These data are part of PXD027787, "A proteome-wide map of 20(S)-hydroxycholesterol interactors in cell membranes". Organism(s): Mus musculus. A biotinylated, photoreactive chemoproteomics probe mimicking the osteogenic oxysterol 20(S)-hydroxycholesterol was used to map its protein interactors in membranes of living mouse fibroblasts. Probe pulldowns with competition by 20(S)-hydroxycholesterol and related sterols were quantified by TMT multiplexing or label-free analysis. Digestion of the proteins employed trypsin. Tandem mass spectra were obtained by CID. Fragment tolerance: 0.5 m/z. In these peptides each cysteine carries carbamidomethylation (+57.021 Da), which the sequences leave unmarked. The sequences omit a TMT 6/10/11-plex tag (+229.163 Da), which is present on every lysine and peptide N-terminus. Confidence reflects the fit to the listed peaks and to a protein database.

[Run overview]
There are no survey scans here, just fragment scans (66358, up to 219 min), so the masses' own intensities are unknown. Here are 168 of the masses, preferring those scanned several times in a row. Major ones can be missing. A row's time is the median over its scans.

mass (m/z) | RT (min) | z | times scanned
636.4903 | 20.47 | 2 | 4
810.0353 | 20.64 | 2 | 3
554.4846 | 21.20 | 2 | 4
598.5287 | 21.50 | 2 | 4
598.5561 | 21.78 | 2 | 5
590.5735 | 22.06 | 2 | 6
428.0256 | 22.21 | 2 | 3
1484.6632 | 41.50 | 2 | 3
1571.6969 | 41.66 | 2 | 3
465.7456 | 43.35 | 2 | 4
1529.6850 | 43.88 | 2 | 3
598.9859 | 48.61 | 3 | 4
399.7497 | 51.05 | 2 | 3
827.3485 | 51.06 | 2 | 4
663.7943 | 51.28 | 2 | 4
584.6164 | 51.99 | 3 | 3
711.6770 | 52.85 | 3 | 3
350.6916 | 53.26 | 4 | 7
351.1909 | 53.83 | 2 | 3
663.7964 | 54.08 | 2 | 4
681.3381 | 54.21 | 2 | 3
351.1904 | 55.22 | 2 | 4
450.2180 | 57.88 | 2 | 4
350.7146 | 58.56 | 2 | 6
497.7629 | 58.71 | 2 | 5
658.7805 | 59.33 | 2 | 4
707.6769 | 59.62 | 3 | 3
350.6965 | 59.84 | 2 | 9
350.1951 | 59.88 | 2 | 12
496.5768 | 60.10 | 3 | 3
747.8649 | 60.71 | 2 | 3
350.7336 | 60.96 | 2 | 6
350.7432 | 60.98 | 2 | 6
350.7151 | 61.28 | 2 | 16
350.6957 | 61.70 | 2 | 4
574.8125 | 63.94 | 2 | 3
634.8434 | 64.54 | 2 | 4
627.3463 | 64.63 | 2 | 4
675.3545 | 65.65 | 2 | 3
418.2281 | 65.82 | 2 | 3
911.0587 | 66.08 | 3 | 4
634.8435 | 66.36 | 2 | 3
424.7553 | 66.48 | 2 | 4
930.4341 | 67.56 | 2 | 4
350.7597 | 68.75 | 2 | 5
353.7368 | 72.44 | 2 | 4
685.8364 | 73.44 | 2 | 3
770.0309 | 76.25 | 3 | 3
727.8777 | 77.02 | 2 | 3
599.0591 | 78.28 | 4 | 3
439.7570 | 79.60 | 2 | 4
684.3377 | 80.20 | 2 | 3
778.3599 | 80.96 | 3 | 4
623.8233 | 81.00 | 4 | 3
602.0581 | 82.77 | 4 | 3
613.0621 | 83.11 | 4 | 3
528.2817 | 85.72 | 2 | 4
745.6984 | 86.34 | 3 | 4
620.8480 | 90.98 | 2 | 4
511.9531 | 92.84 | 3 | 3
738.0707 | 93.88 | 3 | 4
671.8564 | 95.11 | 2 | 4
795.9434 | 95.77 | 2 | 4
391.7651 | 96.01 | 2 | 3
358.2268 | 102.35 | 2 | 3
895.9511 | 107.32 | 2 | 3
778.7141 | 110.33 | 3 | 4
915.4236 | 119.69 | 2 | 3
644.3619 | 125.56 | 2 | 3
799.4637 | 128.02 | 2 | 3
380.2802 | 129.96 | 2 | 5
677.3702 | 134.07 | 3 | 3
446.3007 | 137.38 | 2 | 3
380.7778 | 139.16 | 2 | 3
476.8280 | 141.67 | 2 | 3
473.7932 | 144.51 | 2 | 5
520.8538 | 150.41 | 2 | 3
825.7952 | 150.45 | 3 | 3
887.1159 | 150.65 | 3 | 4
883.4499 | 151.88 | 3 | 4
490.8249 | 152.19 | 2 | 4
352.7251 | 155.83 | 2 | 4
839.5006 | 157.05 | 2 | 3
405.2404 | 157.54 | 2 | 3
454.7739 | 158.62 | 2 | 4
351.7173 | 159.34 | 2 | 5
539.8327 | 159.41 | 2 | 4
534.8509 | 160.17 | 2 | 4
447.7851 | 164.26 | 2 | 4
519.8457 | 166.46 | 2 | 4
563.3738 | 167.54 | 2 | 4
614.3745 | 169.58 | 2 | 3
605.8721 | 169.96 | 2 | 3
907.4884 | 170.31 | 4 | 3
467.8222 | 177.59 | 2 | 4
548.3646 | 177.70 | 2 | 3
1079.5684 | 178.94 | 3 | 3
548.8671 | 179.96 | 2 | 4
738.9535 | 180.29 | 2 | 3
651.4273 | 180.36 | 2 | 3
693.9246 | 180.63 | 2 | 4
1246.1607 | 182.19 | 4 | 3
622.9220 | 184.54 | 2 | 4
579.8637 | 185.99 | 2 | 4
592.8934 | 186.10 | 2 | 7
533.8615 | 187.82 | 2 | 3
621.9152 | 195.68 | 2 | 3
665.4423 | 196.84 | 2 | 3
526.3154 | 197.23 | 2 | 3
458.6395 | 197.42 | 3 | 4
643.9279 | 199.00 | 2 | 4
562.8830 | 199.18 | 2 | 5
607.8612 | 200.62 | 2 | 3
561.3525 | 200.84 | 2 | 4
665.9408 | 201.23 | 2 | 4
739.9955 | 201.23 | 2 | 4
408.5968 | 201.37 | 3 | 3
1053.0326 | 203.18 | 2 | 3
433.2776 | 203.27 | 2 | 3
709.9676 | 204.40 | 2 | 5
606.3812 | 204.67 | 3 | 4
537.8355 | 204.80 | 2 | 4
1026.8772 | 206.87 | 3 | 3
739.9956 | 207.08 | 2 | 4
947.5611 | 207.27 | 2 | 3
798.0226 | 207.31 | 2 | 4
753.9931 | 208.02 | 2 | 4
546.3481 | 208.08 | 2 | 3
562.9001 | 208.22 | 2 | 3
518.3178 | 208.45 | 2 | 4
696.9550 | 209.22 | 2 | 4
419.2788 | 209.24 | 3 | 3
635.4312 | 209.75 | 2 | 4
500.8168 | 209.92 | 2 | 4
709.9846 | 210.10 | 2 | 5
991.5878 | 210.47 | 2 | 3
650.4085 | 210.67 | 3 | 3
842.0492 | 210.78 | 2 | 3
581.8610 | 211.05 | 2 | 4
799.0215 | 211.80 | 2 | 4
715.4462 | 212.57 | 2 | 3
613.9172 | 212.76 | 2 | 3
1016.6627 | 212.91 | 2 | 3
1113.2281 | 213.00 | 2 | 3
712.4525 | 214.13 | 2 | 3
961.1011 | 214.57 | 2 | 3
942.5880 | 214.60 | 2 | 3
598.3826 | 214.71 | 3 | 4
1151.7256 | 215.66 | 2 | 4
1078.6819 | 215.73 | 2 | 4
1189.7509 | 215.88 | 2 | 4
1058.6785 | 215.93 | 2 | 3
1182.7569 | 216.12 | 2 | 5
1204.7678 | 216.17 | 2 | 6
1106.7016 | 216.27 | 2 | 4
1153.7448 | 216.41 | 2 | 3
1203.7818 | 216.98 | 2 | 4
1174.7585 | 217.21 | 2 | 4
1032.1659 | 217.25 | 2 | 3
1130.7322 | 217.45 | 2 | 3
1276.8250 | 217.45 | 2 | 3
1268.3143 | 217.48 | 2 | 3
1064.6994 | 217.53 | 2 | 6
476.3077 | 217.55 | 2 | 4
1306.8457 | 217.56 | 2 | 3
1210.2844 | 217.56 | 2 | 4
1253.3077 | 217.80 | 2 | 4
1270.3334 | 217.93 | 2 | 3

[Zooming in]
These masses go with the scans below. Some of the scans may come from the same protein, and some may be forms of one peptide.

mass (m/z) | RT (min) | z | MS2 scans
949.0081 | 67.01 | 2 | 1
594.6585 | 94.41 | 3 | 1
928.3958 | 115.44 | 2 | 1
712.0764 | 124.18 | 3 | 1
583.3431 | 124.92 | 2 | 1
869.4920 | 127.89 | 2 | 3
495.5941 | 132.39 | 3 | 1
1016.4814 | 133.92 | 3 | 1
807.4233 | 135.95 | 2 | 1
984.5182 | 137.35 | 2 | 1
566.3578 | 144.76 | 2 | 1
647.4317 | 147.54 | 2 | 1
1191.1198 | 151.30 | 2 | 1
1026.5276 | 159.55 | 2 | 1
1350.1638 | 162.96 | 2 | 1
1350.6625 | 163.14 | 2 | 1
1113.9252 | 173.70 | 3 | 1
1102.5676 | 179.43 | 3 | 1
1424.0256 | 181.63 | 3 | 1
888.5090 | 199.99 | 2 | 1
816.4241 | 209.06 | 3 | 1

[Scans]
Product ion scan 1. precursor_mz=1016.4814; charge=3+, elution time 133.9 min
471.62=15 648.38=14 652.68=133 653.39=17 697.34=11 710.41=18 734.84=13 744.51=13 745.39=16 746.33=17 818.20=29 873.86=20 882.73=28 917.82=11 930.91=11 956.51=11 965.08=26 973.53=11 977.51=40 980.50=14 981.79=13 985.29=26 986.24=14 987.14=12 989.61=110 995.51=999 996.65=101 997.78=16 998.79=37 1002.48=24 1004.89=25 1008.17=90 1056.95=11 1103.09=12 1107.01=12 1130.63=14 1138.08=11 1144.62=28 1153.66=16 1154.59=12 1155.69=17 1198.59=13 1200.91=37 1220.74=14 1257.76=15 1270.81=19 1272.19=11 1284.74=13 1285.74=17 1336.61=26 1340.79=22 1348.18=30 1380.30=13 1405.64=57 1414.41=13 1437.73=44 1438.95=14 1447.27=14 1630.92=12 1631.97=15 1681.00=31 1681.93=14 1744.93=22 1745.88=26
Leading candidate: M[Oxidation]SAIIFTCDESEDIGRPQVFSEDR
P(correct): 90%
Source protein: Cation-independent mannose-6-phosphate receptor (Igf2r, Q07113)
Marked peaks:
652.68  y(11)++
977.51  y(8)
1200.91  y(20)++
818.20  y(14)++
882.73  y(15)++
1336.61  y(23)++
1745.88  y(15)-H2O
1744.93  b(13)

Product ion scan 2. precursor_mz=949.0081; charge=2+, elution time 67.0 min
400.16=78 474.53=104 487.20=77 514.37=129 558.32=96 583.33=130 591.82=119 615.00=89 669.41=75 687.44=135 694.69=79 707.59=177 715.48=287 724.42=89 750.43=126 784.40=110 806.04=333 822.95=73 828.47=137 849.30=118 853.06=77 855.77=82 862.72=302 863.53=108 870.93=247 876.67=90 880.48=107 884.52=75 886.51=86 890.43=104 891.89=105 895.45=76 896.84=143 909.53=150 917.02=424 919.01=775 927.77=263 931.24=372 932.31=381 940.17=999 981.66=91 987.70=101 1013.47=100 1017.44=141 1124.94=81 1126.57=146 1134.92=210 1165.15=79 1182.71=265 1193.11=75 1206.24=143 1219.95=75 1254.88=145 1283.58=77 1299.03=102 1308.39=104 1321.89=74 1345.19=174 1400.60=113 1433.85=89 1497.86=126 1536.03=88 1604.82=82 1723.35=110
Leading candidate: GAEVESSQPLRNPQR
P(correct): 99%
Source protein: Cation-independent mannose-6-phosphate receptor (Igf2r, Q07113)
Marked peaks:
940.17  p-H2O++
806.04  y(14)++
715.48  b(5)
1182.71  y(10)
1017.44  b(8)
687.44  a(5)
514.37  y(4)
1497.86  b(12)
591.82  y(10)++
784.40  b(6)-H2O
880.48  y(7)
558.32  a(4)
400.16  y(3)
487.20  b(3)
853.06  b(14)-H2O++

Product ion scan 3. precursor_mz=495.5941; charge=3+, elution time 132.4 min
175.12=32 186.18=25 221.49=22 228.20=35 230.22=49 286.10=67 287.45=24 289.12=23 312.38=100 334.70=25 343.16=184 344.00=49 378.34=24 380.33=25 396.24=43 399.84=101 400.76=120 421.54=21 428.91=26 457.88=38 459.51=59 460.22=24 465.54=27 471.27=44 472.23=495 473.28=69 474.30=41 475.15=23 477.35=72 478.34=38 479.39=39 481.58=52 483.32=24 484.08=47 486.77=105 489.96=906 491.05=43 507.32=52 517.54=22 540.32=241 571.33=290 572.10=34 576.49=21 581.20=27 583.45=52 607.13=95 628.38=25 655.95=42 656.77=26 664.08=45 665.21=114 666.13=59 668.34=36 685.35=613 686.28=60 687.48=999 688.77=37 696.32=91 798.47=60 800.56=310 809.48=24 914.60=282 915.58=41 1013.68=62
Leading candidate: YFFINVCHR
P(correct): 99%
Source protein: Cation-independent mannose-6-phosphate receptor (Igf2r, Q07113)
Marked peaks:
687.48  b(3)
489.96  p-H2O+++
685.35  y(5)
472.23  y(3)
800.56  b(4)
571.33  y(4)
914.60  b(5)
540.32  b(2)
343.16  y(5)++
400.76  b(4)++
399.84  y(6)++
312.38  y(2)
1013.68  b(6)
798.47  y(6)
686.28  y(5) M+1
507.32  b(6)++
655.95  b(8)++
915.58  b(5) M+1
457.88  b(5)++
175.12  y(1)

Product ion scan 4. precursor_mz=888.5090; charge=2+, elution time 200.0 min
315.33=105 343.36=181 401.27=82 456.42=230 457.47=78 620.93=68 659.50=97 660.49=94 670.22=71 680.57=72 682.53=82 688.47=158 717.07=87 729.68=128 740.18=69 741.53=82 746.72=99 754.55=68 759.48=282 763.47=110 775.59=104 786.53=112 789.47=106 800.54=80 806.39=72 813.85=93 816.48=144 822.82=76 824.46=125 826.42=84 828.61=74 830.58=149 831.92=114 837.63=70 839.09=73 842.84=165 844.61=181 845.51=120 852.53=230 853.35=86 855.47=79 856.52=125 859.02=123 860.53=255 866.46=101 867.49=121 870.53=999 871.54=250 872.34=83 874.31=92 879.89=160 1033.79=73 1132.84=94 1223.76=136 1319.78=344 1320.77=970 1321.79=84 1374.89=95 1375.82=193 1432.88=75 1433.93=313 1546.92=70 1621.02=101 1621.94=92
Leading candidate: LLPSCALFQDLLR selected as M+1
P(correct): 45%
Source protein: Polyprenal reductase (Srd5a3, Q9WUP4), if the peptide is right
Marked peaks:
1319.78  y(11)
456.42  b(2)
343.36  b(1)
879.89  p-NH3++
315.33  a(1)
1374.89  b(10)
717.07  y(12)++
401.27  y(3)
800.54  b(5)
457.47  b(2) M+1
1432.88  y(12)

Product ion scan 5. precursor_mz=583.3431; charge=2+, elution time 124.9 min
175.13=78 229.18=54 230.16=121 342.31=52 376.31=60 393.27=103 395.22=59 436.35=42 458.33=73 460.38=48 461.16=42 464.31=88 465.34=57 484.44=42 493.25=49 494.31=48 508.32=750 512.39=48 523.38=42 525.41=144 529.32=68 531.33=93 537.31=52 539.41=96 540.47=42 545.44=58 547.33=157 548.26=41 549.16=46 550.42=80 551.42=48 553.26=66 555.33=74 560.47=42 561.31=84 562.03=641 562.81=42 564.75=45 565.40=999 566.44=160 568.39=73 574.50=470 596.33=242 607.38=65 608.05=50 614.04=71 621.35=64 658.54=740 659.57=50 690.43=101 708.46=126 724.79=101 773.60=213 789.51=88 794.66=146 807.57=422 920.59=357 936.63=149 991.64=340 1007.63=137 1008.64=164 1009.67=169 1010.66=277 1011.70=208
Leading candidate: YDLSVLAR
P(correct): 99%
Source protein: Cation-independent mannose-6-phosphate receptor (Igf2r, Q07113)
Marked peaks:
508.32  b(2)
658.54  y(6)
574.50  p-H2O++
807.57  b(5)
920.59  b(6)
991.64  b(7)
773.60  y(7)
708.46  b(4)
393.27  b(1)
690.43  b(4)-H2O
789.51  b(5)-H2O
175.13  y(1)
458.33  y(4)
621.35  b(3)
545.44  y(5)
229.18  y(2)-NH3
342.31  y(3)-NH3
659.57  y(6) M+1

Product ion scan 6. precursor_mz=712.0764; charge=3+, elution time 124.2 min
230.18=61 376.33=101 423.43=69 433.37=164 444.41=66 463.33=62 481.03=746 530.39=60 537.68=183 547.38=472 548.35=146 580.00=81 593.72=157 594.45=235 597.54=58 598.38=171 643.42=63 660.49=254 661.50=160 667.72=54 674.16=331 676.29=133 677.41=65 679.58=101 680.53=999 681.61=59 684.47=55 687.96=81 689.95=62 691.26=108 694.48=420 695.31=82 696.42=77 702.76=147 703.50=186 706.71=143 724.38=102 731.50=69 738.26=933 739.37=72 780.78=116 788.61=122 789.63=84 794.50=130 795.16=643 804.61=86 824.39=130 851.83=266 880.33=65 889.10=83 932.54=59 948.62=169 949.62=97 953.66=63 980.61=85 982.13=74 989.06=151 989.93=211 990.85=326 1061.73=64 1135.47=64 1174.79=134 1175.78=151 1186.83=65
Leading candidate: EKEDLLCGAINGK
P(correct): 99%
Source protein: Cation-independent mannose-6-phosphate receptor (Igf2r, Q07113)
Marked peaks:
738.26  b(9)++
481.03  b(4)++
547.38  y(3)
674.16  b(7)++
851.83  b(11)++
660.49  y(4)
537.68  b(5)++
948.62  y(7)
433.37  y(2)
702.76  b(8)++
548.35  y(3) M+1
1174.79  y(9)
794.50  b(10)++
788.61  y(6)
376.33  y(1)
949.62  y(7) M+1
423.43  b(3)++
731.50  y(5)
1186.83  b(6)
1061.73  y(8)
643.42  y(4)-NH3
530.39  y(3)-NH3

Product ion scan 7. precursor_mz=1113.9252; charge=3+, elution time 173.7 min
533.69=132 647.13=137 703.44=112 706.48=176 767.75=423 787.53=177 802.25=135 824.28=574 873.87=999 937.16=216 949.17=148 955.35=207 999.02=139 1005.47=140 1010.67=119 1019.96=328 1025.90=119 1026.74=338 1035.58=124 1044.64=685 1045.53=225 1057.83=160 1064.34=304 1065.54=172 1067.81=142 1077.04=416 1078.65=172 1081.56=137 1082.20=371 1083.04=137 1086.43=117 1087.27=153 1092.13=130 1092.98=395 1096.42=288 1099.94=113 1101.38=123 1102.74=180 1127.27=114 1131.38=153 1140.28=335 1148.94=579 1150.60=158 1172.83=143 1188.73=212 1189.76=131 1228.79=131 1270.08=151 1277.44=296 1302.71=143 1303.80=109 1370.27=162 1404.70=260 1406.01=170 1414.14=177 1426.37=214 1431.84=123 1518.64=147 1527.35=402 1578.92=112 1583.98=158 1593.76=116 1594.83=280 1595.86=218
Leading candidate: LSYKDQVLQLVYENGSPCPSLSDLR
P(correct): 99%
Source protein: Cation-independent mannose-6-phosphate receptor (Igf2r, Q07113)
Marked peaks:
873.87  b(11)++
1044.64  y(9)
1148.94  b(16)++
824.28  b(10)++
767.75  b(9)++
1077.04  b(14)++
1019.96  b(13)++
1277.44  b(18)++
1096.42  b(15)-H2O++
1594.83  y(14)
1045.53  y(9) M+1
1595.86  y(14) M+1
1188.73  y(11)
955.35  b(12)++
787.53  y(7)
1406.01  b(8)
1302.71  y(12)
1067.81  b(14)-H2O++
647.13  b(7)++
533.69  b(5)++
1189.76  y(11) M+1
1431.84  y(13)
1010.67  b(13)-H2O++
703.44  b(8)++
1303.80  y(12) M+1

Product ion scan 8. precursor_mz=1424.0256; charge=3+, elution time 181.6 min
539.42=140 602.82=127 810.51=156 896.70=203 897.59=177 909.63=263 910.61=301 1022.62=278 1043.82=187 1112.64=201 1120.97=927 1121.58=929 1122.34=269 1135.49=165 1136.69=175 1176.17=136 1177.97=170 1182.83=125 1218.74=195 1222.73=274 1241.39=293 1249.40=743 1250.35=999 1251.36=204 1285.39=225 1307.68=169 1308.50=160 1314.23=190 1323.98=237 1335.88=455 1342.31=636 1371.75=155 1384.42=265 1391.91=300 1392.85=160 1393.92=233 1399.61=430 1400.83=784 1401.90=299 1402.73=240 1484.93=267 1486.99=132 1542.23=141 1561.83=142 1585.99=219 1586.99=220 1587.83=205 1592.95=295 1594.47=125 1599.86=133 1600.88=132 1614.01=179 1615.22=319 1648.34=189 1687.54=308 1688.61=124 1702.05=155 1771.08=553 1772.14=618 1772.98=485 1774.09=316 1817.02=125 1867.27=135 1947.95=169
Leading candidate: HQDEAVILSYVNGDPCPPETDDGEPCVFPFIYK selected as M+3
P(correct): 75%
Alternative assignments: HQDEAVILSYVN[Deamidated]GDPCPPETDDGEPCVFPFIYK selected as M+2 - 10%
Source protein: Cation-independent mannose-6-phosphate receptor (Igf2r, Q07113)
Marked peaks under the best match:
1120.97  y(17)++
1249.40  y(19)++
1772.14  b(14) M+1
1771.08  b(14)
1399.61  y(9)
1022.62  b(7)
1222.73  b(9)
1484.93  b(11)
909.63  b(6)
1586.99  y(11) M+1
1585.99  y(11)
896.70  y(5)
1043.82  y(6)
810.51  b(5)
539.42  y(2)
1176.17  b(19)++

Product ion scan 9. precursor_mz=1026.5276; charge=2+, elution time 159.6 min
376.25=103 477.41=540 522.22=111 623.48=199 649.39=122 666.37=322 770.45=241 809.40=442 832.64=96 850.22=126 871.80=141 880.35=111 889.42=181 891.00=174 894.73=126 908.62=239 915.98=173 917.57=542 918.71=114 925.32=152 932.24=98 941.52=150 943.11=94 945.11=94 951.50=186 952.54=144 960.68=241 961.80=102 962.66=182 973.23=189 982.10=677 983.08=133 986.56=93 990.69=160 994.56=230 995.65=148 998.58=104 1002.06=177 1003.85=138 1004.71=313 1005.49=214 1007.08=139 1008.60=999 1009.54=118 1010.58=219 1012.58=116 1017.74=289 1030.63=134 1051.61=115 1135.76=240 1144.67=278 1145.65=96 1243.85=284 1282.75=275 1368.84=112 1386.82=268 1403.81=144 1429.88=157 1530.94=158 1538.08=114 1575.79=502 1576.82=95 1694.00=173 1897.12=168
Leading candidate: EYTFFINVCGDTK
P(correct): 99%
Source protein: Cation-independent mannose-6-phosphate receptor (Igf2r, Q07113)
Marked peaks:
917.57  b(5)
477.41  y(2)
1575.79  b(11)
809.40  y(5)
1017.74  p-H2O++
1243.85  b(8)
1144.67  b(7)
1282.75  y(9)
1386.82  b(9)-NH3
770.45  b(4)
1135.76  y(8)
908.62  y(6)
623.48  b(3)
1694.00  y(12)
1530.94  y(11)
1429.88  y(10)
1403.81  b(9)
1030.63  b(6)
649.39  y(4)
1012.58  b(6)-H2O
918.71  b(5) M+1
522.22  b(2)
376.25  y(1)
1145.65  b(7) M+1
1576.82  b(11) M+1

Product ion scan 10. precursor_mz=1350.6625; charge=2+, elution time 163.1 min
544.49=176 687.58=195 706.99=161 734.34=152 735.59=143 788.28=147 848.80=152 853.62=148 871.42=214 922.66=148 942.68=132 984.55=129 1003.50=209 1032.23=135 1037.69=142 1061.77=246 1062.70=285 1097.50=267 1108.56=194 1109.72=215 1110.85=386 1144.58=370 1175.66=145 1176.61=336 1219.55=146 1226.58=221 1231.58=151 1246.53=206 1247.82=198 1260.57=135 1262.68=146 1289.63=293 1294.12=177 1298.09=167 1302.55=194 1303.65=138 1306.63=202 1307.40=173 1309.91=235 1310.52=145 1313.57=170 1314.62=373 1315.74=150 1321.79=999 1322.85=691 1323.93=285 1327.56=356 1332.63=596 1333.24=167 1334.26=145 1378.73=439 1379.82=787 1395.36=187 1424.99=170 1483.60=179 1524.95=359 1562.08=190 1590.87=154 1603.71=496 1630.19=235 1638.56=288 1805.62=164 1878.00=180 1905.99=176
Leading candidate: LNGGYLVDDSDPDTSLFINVCR selected as M+1
P(correct): 60%
Source protein: Cation-independent mannose-6-phosphate receptor (Igf2r, Q07113), if the peptide is right
Marked peaks:
1321.79  y(11)
1322.85  y(11) M+1
1378.73  b(11)
1176.61  b(9)
1061.77  b(8)
1109.72  y(9)
1246.53  b(10)-NH3
1590.87  b(13)
734.34  b(5)

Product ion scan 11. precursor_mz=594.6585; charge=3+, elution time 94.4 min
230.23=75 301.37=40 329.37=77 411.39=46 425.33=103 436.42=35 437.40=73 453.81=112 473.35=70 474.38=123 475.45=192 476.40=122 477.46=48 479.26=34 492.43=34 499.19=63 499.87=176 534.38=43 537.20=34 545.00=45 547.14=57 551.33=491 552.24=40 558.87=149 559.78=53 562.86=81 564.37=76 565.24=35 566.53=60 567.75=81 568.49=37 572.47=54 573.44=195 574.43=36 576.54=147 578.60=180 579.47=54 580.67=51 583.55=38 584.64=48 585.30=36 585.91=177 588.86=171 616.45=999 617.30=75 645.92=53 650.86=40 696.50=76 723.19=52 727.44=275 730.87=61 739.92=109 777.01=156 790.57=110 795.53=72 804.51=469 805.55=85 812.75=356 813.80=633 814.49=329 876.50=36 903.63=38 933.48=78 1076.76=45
Leading candidate: VYKGPLDCSER
P(correct): 99%
Source protein: Cation-independent mannose-6-phosphate receptor (Igf2r, Q07113)
Marked peaks:
616.45  b(7)++
551.33  y(4)
804.51  b(10)++
727.44  y(10)++
588.86  p-H2O+++
558.87  b(6)++
474.38  b(2)-H2O
453.81  b(4)++
739.92  b(9)++
933.48  y(8)
329.37  b(1)
696.50  b(8)++
645.92  y(9)++
552.24  y(4) M+1
876.50  y(7)
492.43  b(2)

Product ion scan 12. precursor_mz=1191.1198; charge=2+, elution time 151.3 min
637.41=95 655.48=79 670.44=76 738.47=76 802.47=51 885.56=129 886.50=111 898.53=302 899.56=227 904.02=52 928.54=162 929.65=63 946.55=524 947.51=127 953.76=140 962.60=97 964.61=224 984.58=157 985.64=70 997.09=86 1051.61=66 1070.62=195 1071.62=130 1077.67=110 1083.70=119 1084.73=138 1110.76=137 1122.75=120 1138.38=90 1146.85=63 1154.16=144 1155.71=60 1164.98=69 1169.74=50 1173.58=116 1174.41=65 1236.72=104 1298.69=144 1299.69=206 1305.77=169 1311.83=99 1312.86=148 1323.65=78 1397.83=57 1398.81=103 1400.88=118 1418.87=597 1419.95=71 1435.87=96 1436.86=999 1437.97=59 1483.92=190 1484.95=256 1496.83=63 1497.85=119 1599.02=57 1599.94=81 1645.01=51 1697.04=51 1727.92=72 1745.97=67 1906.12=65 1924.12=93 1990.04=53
Leading candidate: YYVQDGDLDVVFTSSSK
P(correct): 99%
Source protein: Cation-independent mannose-6-phosphate receptor (Igf2r, Q07113)
Marked peaks:
898.53  b(5)
1070.62  b(7)
1483.92  y(12)
984.58  y(7)
1298.69  b(9)
1071.62  b(7) M+1
885.56  y(6)
1083.70  y(8)
1311.83  y(10)
637.41  y(4) or b(3)-H2O
655.48  b(3)
738.47  y(5)
1727.92  b(13)-NH3
985.64  y(7) M+1
1496.83  b(11)
1155.71  a(8)
1599.02  y(13)
1397.83  b(10)

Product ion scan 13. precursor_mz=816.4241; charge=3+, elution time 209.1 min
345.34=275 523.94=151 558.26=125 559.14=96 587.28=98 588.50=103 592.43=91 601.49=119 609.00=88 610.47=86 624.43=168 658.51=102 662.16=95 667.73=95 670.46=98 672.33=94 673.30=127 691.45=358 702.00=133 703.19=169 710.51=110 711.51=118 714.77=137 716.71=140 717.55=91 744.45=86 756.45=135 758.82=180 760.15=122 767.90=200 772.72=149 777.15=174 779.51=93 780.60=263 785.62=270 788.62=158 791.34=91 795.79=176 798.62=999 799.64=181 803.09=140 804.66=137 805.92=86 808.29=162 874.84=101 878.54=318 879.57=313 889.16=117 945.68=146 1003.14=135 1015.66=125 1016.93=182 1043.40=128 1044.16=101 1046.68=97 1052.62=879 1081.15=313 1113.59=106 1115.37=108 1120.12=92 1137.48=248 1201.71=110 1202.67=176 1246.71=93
Leading candidate: SFWEVPASIWDDINNVGLR
P(correct): 90%
Source protein: Dehydrogenase/reductase SDR family member 1 (Dhrs1, Q99L04)
Marked peaks:
878.54  b(5)
345.34  y(3)
785.62  y(7) or y(14)++
1137.48  b(18)++
945.68  b(14)++
1015.66  y(9)
558.26  y(5)
601.49  y(10)++
1201.71  y(10)
1046.68  b(7)
672.33  y(6)
779.51  b(4)
1246.71  b(9)

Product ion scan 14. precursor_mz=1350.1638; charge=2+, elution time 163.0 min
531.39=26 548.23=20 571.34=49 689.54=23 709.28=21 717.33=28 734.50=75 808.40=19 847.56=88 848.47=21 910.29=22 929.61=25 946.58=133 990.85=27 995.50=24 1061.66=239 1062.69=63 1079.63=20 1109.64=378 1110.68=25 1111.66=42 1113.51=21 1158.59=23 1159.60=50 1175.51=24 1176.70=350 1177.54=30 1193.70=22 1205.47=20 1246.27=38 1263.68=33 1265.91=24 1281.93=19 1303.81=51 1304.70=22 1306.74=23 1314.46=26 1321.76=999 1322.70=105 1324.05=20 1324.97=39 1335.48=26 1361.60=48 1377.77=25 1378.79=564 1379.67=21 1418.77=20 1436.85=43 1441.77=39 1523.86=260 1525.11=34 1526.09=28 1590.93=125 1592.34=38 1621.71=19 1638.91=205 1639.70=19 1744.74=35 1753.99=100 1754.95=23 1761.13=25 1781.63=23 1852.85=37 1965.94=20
Leading candidate: LNGGYLVDDSDPDTSLFINVCR
P(correct): 99%
Source protein: Cation-independent mannose-6-phosphate receptor (Igf2r, Q07113)
Marked peaks:
1321.76  y(11)
1378.79  b(11)
1109.64  y(9)
1176.70  b(9)
1523.86  y(13)
1061.66  b(8)
1638.91  y(14)
946.58  b(7)
1590.93  b(13)
1322.70  y(11) M+1
1753.99  y(15)
847.56  b(6)
734.50  b(5)
1062.69  b(8) M+1
1303.81  y(11)-H2O
1159.60  b(9)-NH3
571.34  b(4)
1361.60  b(11)-NH3
1436.85  y(12)
1852.85  y(16)
1263.68  b(10)
1177.54  b(9) M+1
717.33  b(5)-NH3
531.39  y(4)-NH3
1110.68  y(9) M+1
929.61  b(7)-NH3
1754.95  y(15) M+1
1158.59  b(9)-H2O
848.47  b(6) M+1
1379.67  b(11) M+1
548.23  y(4)
1965.94  y(17)
1418.77  y(12)-H2O
808.40  y(6)
1621.71  y(14)-NH3

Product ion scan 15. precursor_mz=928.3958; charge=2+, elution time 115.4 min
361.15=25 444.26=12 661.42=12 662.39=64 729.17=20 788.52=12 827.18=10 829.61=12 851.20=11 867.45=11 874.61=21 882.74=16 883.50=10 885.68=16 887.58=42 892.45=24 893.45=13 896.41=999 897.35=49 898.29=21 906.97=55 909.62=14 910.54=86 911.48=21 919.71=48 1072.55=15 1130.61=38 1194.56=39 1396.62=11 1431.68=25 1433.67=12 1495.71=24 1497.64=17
Leading candidate: ETSDCSYM[Oxidation]FEWR
P(correct): 90%
Source protein: Cation-independent mannose-6-phosphate receptor (Igf2r, Q07113)
Marked peaks:
662.39  b(4)
919.71  p-H2O++
1194.56  y(8)
361.15  y(2)
1495.71  b(10)
892.45  b(6)-NH3
1072.55  b(7)
893.45  b(6)-NH3 M+1

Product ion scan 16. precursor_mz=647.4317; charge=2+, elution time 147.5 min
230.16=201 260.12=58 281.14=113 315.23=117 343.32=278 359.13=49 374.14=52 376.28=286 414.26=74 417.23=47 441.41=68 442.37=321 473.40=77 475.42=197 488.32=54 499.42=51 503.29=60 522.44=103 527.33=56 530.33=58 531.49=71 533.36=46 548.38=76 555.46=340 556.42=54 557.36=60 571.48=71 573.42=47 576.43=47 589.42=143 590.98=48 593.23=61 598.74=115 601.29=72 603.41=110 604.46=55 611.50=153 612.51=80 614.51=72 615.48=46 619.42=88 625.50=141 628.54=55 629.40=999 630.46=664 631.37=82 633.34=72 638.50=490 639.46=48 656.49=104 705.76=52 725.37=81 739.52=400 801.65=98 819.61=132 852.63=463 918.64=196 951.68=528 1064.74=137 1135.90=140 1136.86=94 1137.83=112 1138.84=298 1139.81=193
Leading candidate: LVLTYVK
P(correct): 99%
Source protein: Cation-independent mannose-6-phosphate receptor (Igf2r, Q07113)
Marked peaks:
951.68  y(6)
852.63  y(5)
739.52  y(4)
555.46  b(3)
442.37  b(2)
376.28  y(1)
343.32  b(1)
475.42  y(2)
918.64  b(6)
819.61  b(5)
315.23  a(1)
656.49  b(4)
801.65  b(5)-H2O
628.54  a(4)
556.42  b(3) M+1

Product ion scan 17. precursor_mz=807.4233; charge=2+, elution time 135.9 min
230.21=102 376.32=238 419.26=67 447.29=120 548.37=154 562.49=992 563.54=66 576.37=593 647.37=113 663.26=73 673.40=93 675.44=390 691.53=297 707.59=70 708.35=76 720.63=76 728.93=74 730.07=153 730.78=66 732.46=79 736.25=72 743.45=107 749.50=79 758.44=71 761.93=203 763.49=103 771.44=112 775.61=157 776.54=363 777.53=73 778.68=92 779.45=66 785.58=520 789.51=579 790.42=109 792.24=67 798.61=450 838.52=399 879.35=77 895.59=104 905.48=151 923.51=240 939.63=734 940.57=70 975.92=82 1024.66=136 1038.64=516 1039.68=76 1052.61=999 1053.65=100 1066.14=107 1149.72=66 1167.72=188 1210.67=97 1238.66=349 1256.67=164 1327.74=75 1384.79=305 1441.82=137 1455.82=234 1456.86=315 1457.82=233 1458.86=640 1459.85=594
Leading candidate: GCEVTFEWK
P(correct): 99%
Source protein: Cation-independent mannose-6-phosphate receptor (Igf2r, Q07113)
Marked peaks:
1052.61  b(7)
562.49  y(2)
939.63  y(5)
576.37  b(3)
1038.64  y(6)
798.61  p-H2O++
838.52  y(4)
675.44  b(4)
776.54  b(5)
1238.66  b(8)
691.53  y(3)
923.51  b(6)
376.32  y(1)
1167.72  y(7)
548.37  a(3)
905.48  b(6)-H2O
447.29  b(2)
895.59  a(6)
1053.65  b(7) M+1
1210.67  a(8)
673.40  y(3)-H2O
1039.68  y(6) M+1
1327.74  y(8)
777.53  b(5) M+1
758.44  b(5)-H2O
940.57  y(5) M+1
419.26  a(2)
1149.72  y(7)-H2O
563.54  y(2) M+1

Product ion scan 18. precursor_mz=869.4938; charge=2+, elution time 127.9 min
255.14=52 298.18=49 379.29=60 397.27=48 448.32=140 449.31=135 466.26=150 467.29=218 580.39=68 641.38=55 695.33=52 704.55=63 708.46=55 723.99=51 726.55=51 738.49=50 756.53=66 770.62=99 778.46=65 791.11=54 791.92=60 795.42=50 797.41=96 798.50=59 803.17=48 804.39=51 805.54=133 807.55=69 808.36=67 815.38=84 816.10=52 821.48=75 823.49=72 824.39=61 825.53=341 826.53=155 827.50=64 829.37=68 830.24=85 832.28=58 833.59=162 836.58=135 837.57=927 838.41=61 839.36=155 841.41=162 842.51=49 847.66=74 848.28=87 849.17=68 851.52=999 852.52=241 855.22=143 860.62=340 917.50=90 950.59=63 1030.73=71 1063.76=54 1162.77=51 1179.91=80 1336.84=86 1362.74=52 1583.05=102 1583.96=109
Leading candidate: TASSVIELTCAK
P(correct): 90%
Source protein: Cation-independent mannose-6-phosphate receptor (Igf2r, Q07113)
Marked peaks:
860.62  p-H2O++
770.62  b(6)-H2O
917.50  b(7)
1336.84  y(10)
821.48  y(5)
1030.73  b(8)
704.55  y(11)++
950.59  y(6)
708.46  y(4)
1063.76  y(7)
1362.74  b(11)
804.39  y(5)-NH3
1162.77  y(8)

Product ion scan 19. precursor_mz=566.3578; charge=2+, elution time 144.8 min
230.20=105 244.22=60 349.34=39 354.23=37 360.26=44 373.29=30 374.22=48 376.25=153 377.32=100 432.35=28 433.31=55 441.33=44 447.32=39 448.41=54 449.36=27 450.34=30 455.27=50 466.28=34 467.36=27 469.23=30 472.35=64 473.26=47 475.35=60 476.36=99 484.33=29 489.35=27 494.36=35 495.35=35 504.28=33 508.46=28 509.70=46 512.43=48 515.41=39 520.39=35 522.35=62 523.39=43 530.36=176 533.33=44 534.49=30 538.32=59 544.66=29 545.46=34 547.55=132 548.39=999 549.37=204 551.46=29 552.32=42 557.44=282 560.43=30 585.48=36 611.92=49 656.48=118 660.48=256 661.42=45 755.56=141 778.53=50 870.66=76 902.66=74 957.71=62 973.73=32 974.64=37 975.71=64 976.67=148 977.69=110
Leading candidate: FVALPLSR
P(correct): 99%
Source protein: Ceramide synthase 4 (Cers4, Q9D6J1)
Marked peaks:
557.44  p-H2O++
660.48  b(4)
530.36  b(3)-NH3
755.56  y(7)
547.55  b(3)
656.48  y(6)
377.32  b(1)
476.36  b(2)
870.66  b(6)
472.35  y(4)
957.71  b(7)
244.22  y(2)-H2O
448.41  a(2)
661.42  b(4) M+1
349.34  a(1)
585.48  y(5)

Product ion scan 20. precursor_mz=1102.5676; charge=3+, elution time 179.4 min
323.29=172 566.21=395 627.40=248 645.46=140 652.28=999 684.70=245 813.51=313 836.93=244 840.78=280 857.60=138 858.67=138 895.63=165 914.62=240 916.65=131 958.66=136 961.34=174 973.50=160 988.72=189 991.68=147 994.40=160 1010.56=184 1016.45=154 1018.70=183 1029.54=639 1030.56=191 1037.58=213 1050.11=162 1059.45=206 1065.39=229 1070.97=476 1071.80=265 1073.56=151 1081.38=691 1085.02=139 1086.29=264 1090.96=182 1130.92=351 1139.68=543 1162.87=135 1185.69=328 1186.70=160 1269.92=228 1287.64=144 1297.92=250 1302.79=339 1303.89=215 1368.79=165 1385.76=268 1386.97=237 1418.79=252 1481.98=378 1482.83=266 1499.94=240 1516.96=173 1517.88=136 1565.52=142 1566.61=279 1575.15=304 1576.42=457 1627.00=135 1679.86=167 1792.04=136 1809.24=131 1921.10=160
Leading candidate: DGPQWTDGVTVLQYVDGDLCPDKIR
P(correct): 99%
Source protein: Cation-independent mannose-6-phosphate receptor (Igf2r, Q07113)
Marked peaks:
652.28  y(9)++
1029.54  b(7)
566.21  y(7)++
1130.92  y(7)
1302.79  y(9)
1185.69  b(9)
813.51  b(5)
840.78  y(12)++
1566.61  b(24)++
1385.76  b(11)
627.40  b(4)
914.62  b(6)
1499.94  y(11)-NH3
1303.89  y(9) M+1
1030.56  b(7) M+1
1010.56  y(15)++
961.34  y(14)++
1516.96  y(11)
323.29  y(3)++
1679.86  y(12)
1368.79  b(11)-NH3
895.63  b(14)++ or y(13)-H2O++
1186.70  b(9) M+1
1921.10  y(14)
645.46  y(3)
857.60  y(5)
1517.88  y(11) M+1
1627.00  b(13)

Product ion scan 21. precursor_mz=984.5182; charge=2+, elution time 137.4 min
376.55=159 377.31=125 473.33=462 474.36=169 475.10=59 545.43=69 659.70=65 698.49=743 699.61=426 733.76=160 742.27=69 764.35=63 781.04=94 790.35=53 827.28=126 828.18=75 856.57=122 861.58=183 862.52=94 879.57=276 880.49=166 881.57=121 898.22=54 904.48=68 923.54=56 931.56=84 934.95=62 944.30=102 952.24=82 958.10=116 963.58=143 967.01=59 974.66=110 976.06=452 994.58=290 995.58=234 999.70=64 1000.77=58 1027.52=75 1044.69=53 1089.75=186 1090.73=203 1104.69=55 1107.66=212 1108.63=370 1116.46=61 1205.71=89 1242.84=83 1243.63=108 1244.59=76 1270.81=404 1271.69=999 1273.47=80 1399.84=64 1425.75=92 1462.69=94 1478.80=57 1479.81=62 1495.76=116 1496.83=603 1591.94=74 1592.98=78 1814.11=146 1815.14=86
Leading candidate: FICNDDIYPGAPK
P(correct): 99%
Source protein: Cation-independent mannose-6-phosphate receptor (Igf2r, Q07113)
Marked peaks:
698.49  y(5)
473.33  y(2)
699.61  y(5) M+1
1270.81  b(8)
994.58  b(6)
879.57  b(5)
995.58  b(6) M+1
1107.66  b(7)
1089.75  y(8)
861.58  y(6) or b(5)-H2O
474.36  y(2) M+1
880.49  b(5) M+1
376.55  y(1)
377.31  b(1)
1495.76  b(11)
974.66  y(7)
1591.94  y(12)
545.43  y(8)++

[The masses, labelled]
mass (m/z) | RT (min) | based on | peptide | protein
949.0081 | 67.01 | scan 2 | GAEVESSQPLRNPQR | Igf2r
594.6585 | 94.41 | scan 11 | VYKGPLDCSER | Igf2r
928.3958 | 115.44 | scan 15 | ETSDCSYM[Oxidation]FEWR | Igf2r
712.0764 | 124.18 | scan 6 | EKEDLLCGAINGK | Igf2r
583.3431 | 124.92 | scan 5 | YDLSVLAR | Igf2r
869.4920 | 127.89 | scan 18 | TASSVIELTCAK | Igf2r
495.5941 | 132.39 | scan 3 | YFFINVCHR | Igf2r
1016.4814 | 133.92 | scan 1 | M[Oxidation]SAIIFTCDESEDIGRPQVFSEDR | Igf2r
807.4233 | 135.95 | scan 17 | GCEVTFEWK | Igf2r
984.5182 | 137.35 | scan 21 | FICNDDIYPGAPK | Igf2r
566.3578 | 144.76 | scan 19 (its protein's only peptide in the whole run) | FVALPLSR | Cers4 (rests on one peptide)
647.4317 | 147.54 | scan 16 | LVLTYVK | Igf2r
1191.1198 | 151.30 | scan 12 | YYVQDGDLDVVFTSSSK | Igf2r
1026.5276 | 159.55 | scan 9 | EYTFFINVCGDTK | Igf2r
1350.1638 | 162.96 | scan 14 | LNGGYLVDDSDPDTSLFINVCR | Igf2r
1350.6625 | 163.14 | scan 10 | LNGGYLVDDSDPDTSLFINVCR selected as M+1 (uncertain) | Igf2r, if the peptide is right
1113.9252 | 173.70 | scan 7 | LSYKDQVLQLVYENGSPCPSLSDLR | Igf2r
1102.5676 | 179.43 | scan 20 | DGPQWTDGVTVLQYVDGDLCPDKIR | Igf2r
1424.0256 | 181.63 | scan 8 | HQDEAVILSYVNGDPCPPETDDGEPCVFPFIYK selected as M+3 (uncertain) | Igf2r
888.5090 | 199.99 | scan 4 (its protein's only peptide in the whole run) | LLPSCALFQDLLR selected as M+1 (only a guess) | Srd5a3, if the peptide is right (rests on one peptide)
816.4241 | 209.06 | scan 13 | SFWEVPASIWDDINNVGLR | Dhrs1

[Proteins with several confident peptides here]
- Scans 1, 2, 3, 5, 6, 7, 8, 9, 11, 12, 14, 15, 16, 17, 18, 20 and 21: 17 peptides of Cation-independent mannose-6-phosphate receptor (Igf2r, Q07113). These scans cover residues 187-208, 255-261, 353-365, 464-476, 479-486, 507-515, 1033-1045, 1338-1349, 1435-1459, 1574-1598, 1871-1903, 1943-1975, 2025-2035, 2080-2091, 2208-2224 and 2418-2432 of its 2483 residues. Scan 10 may belong here too.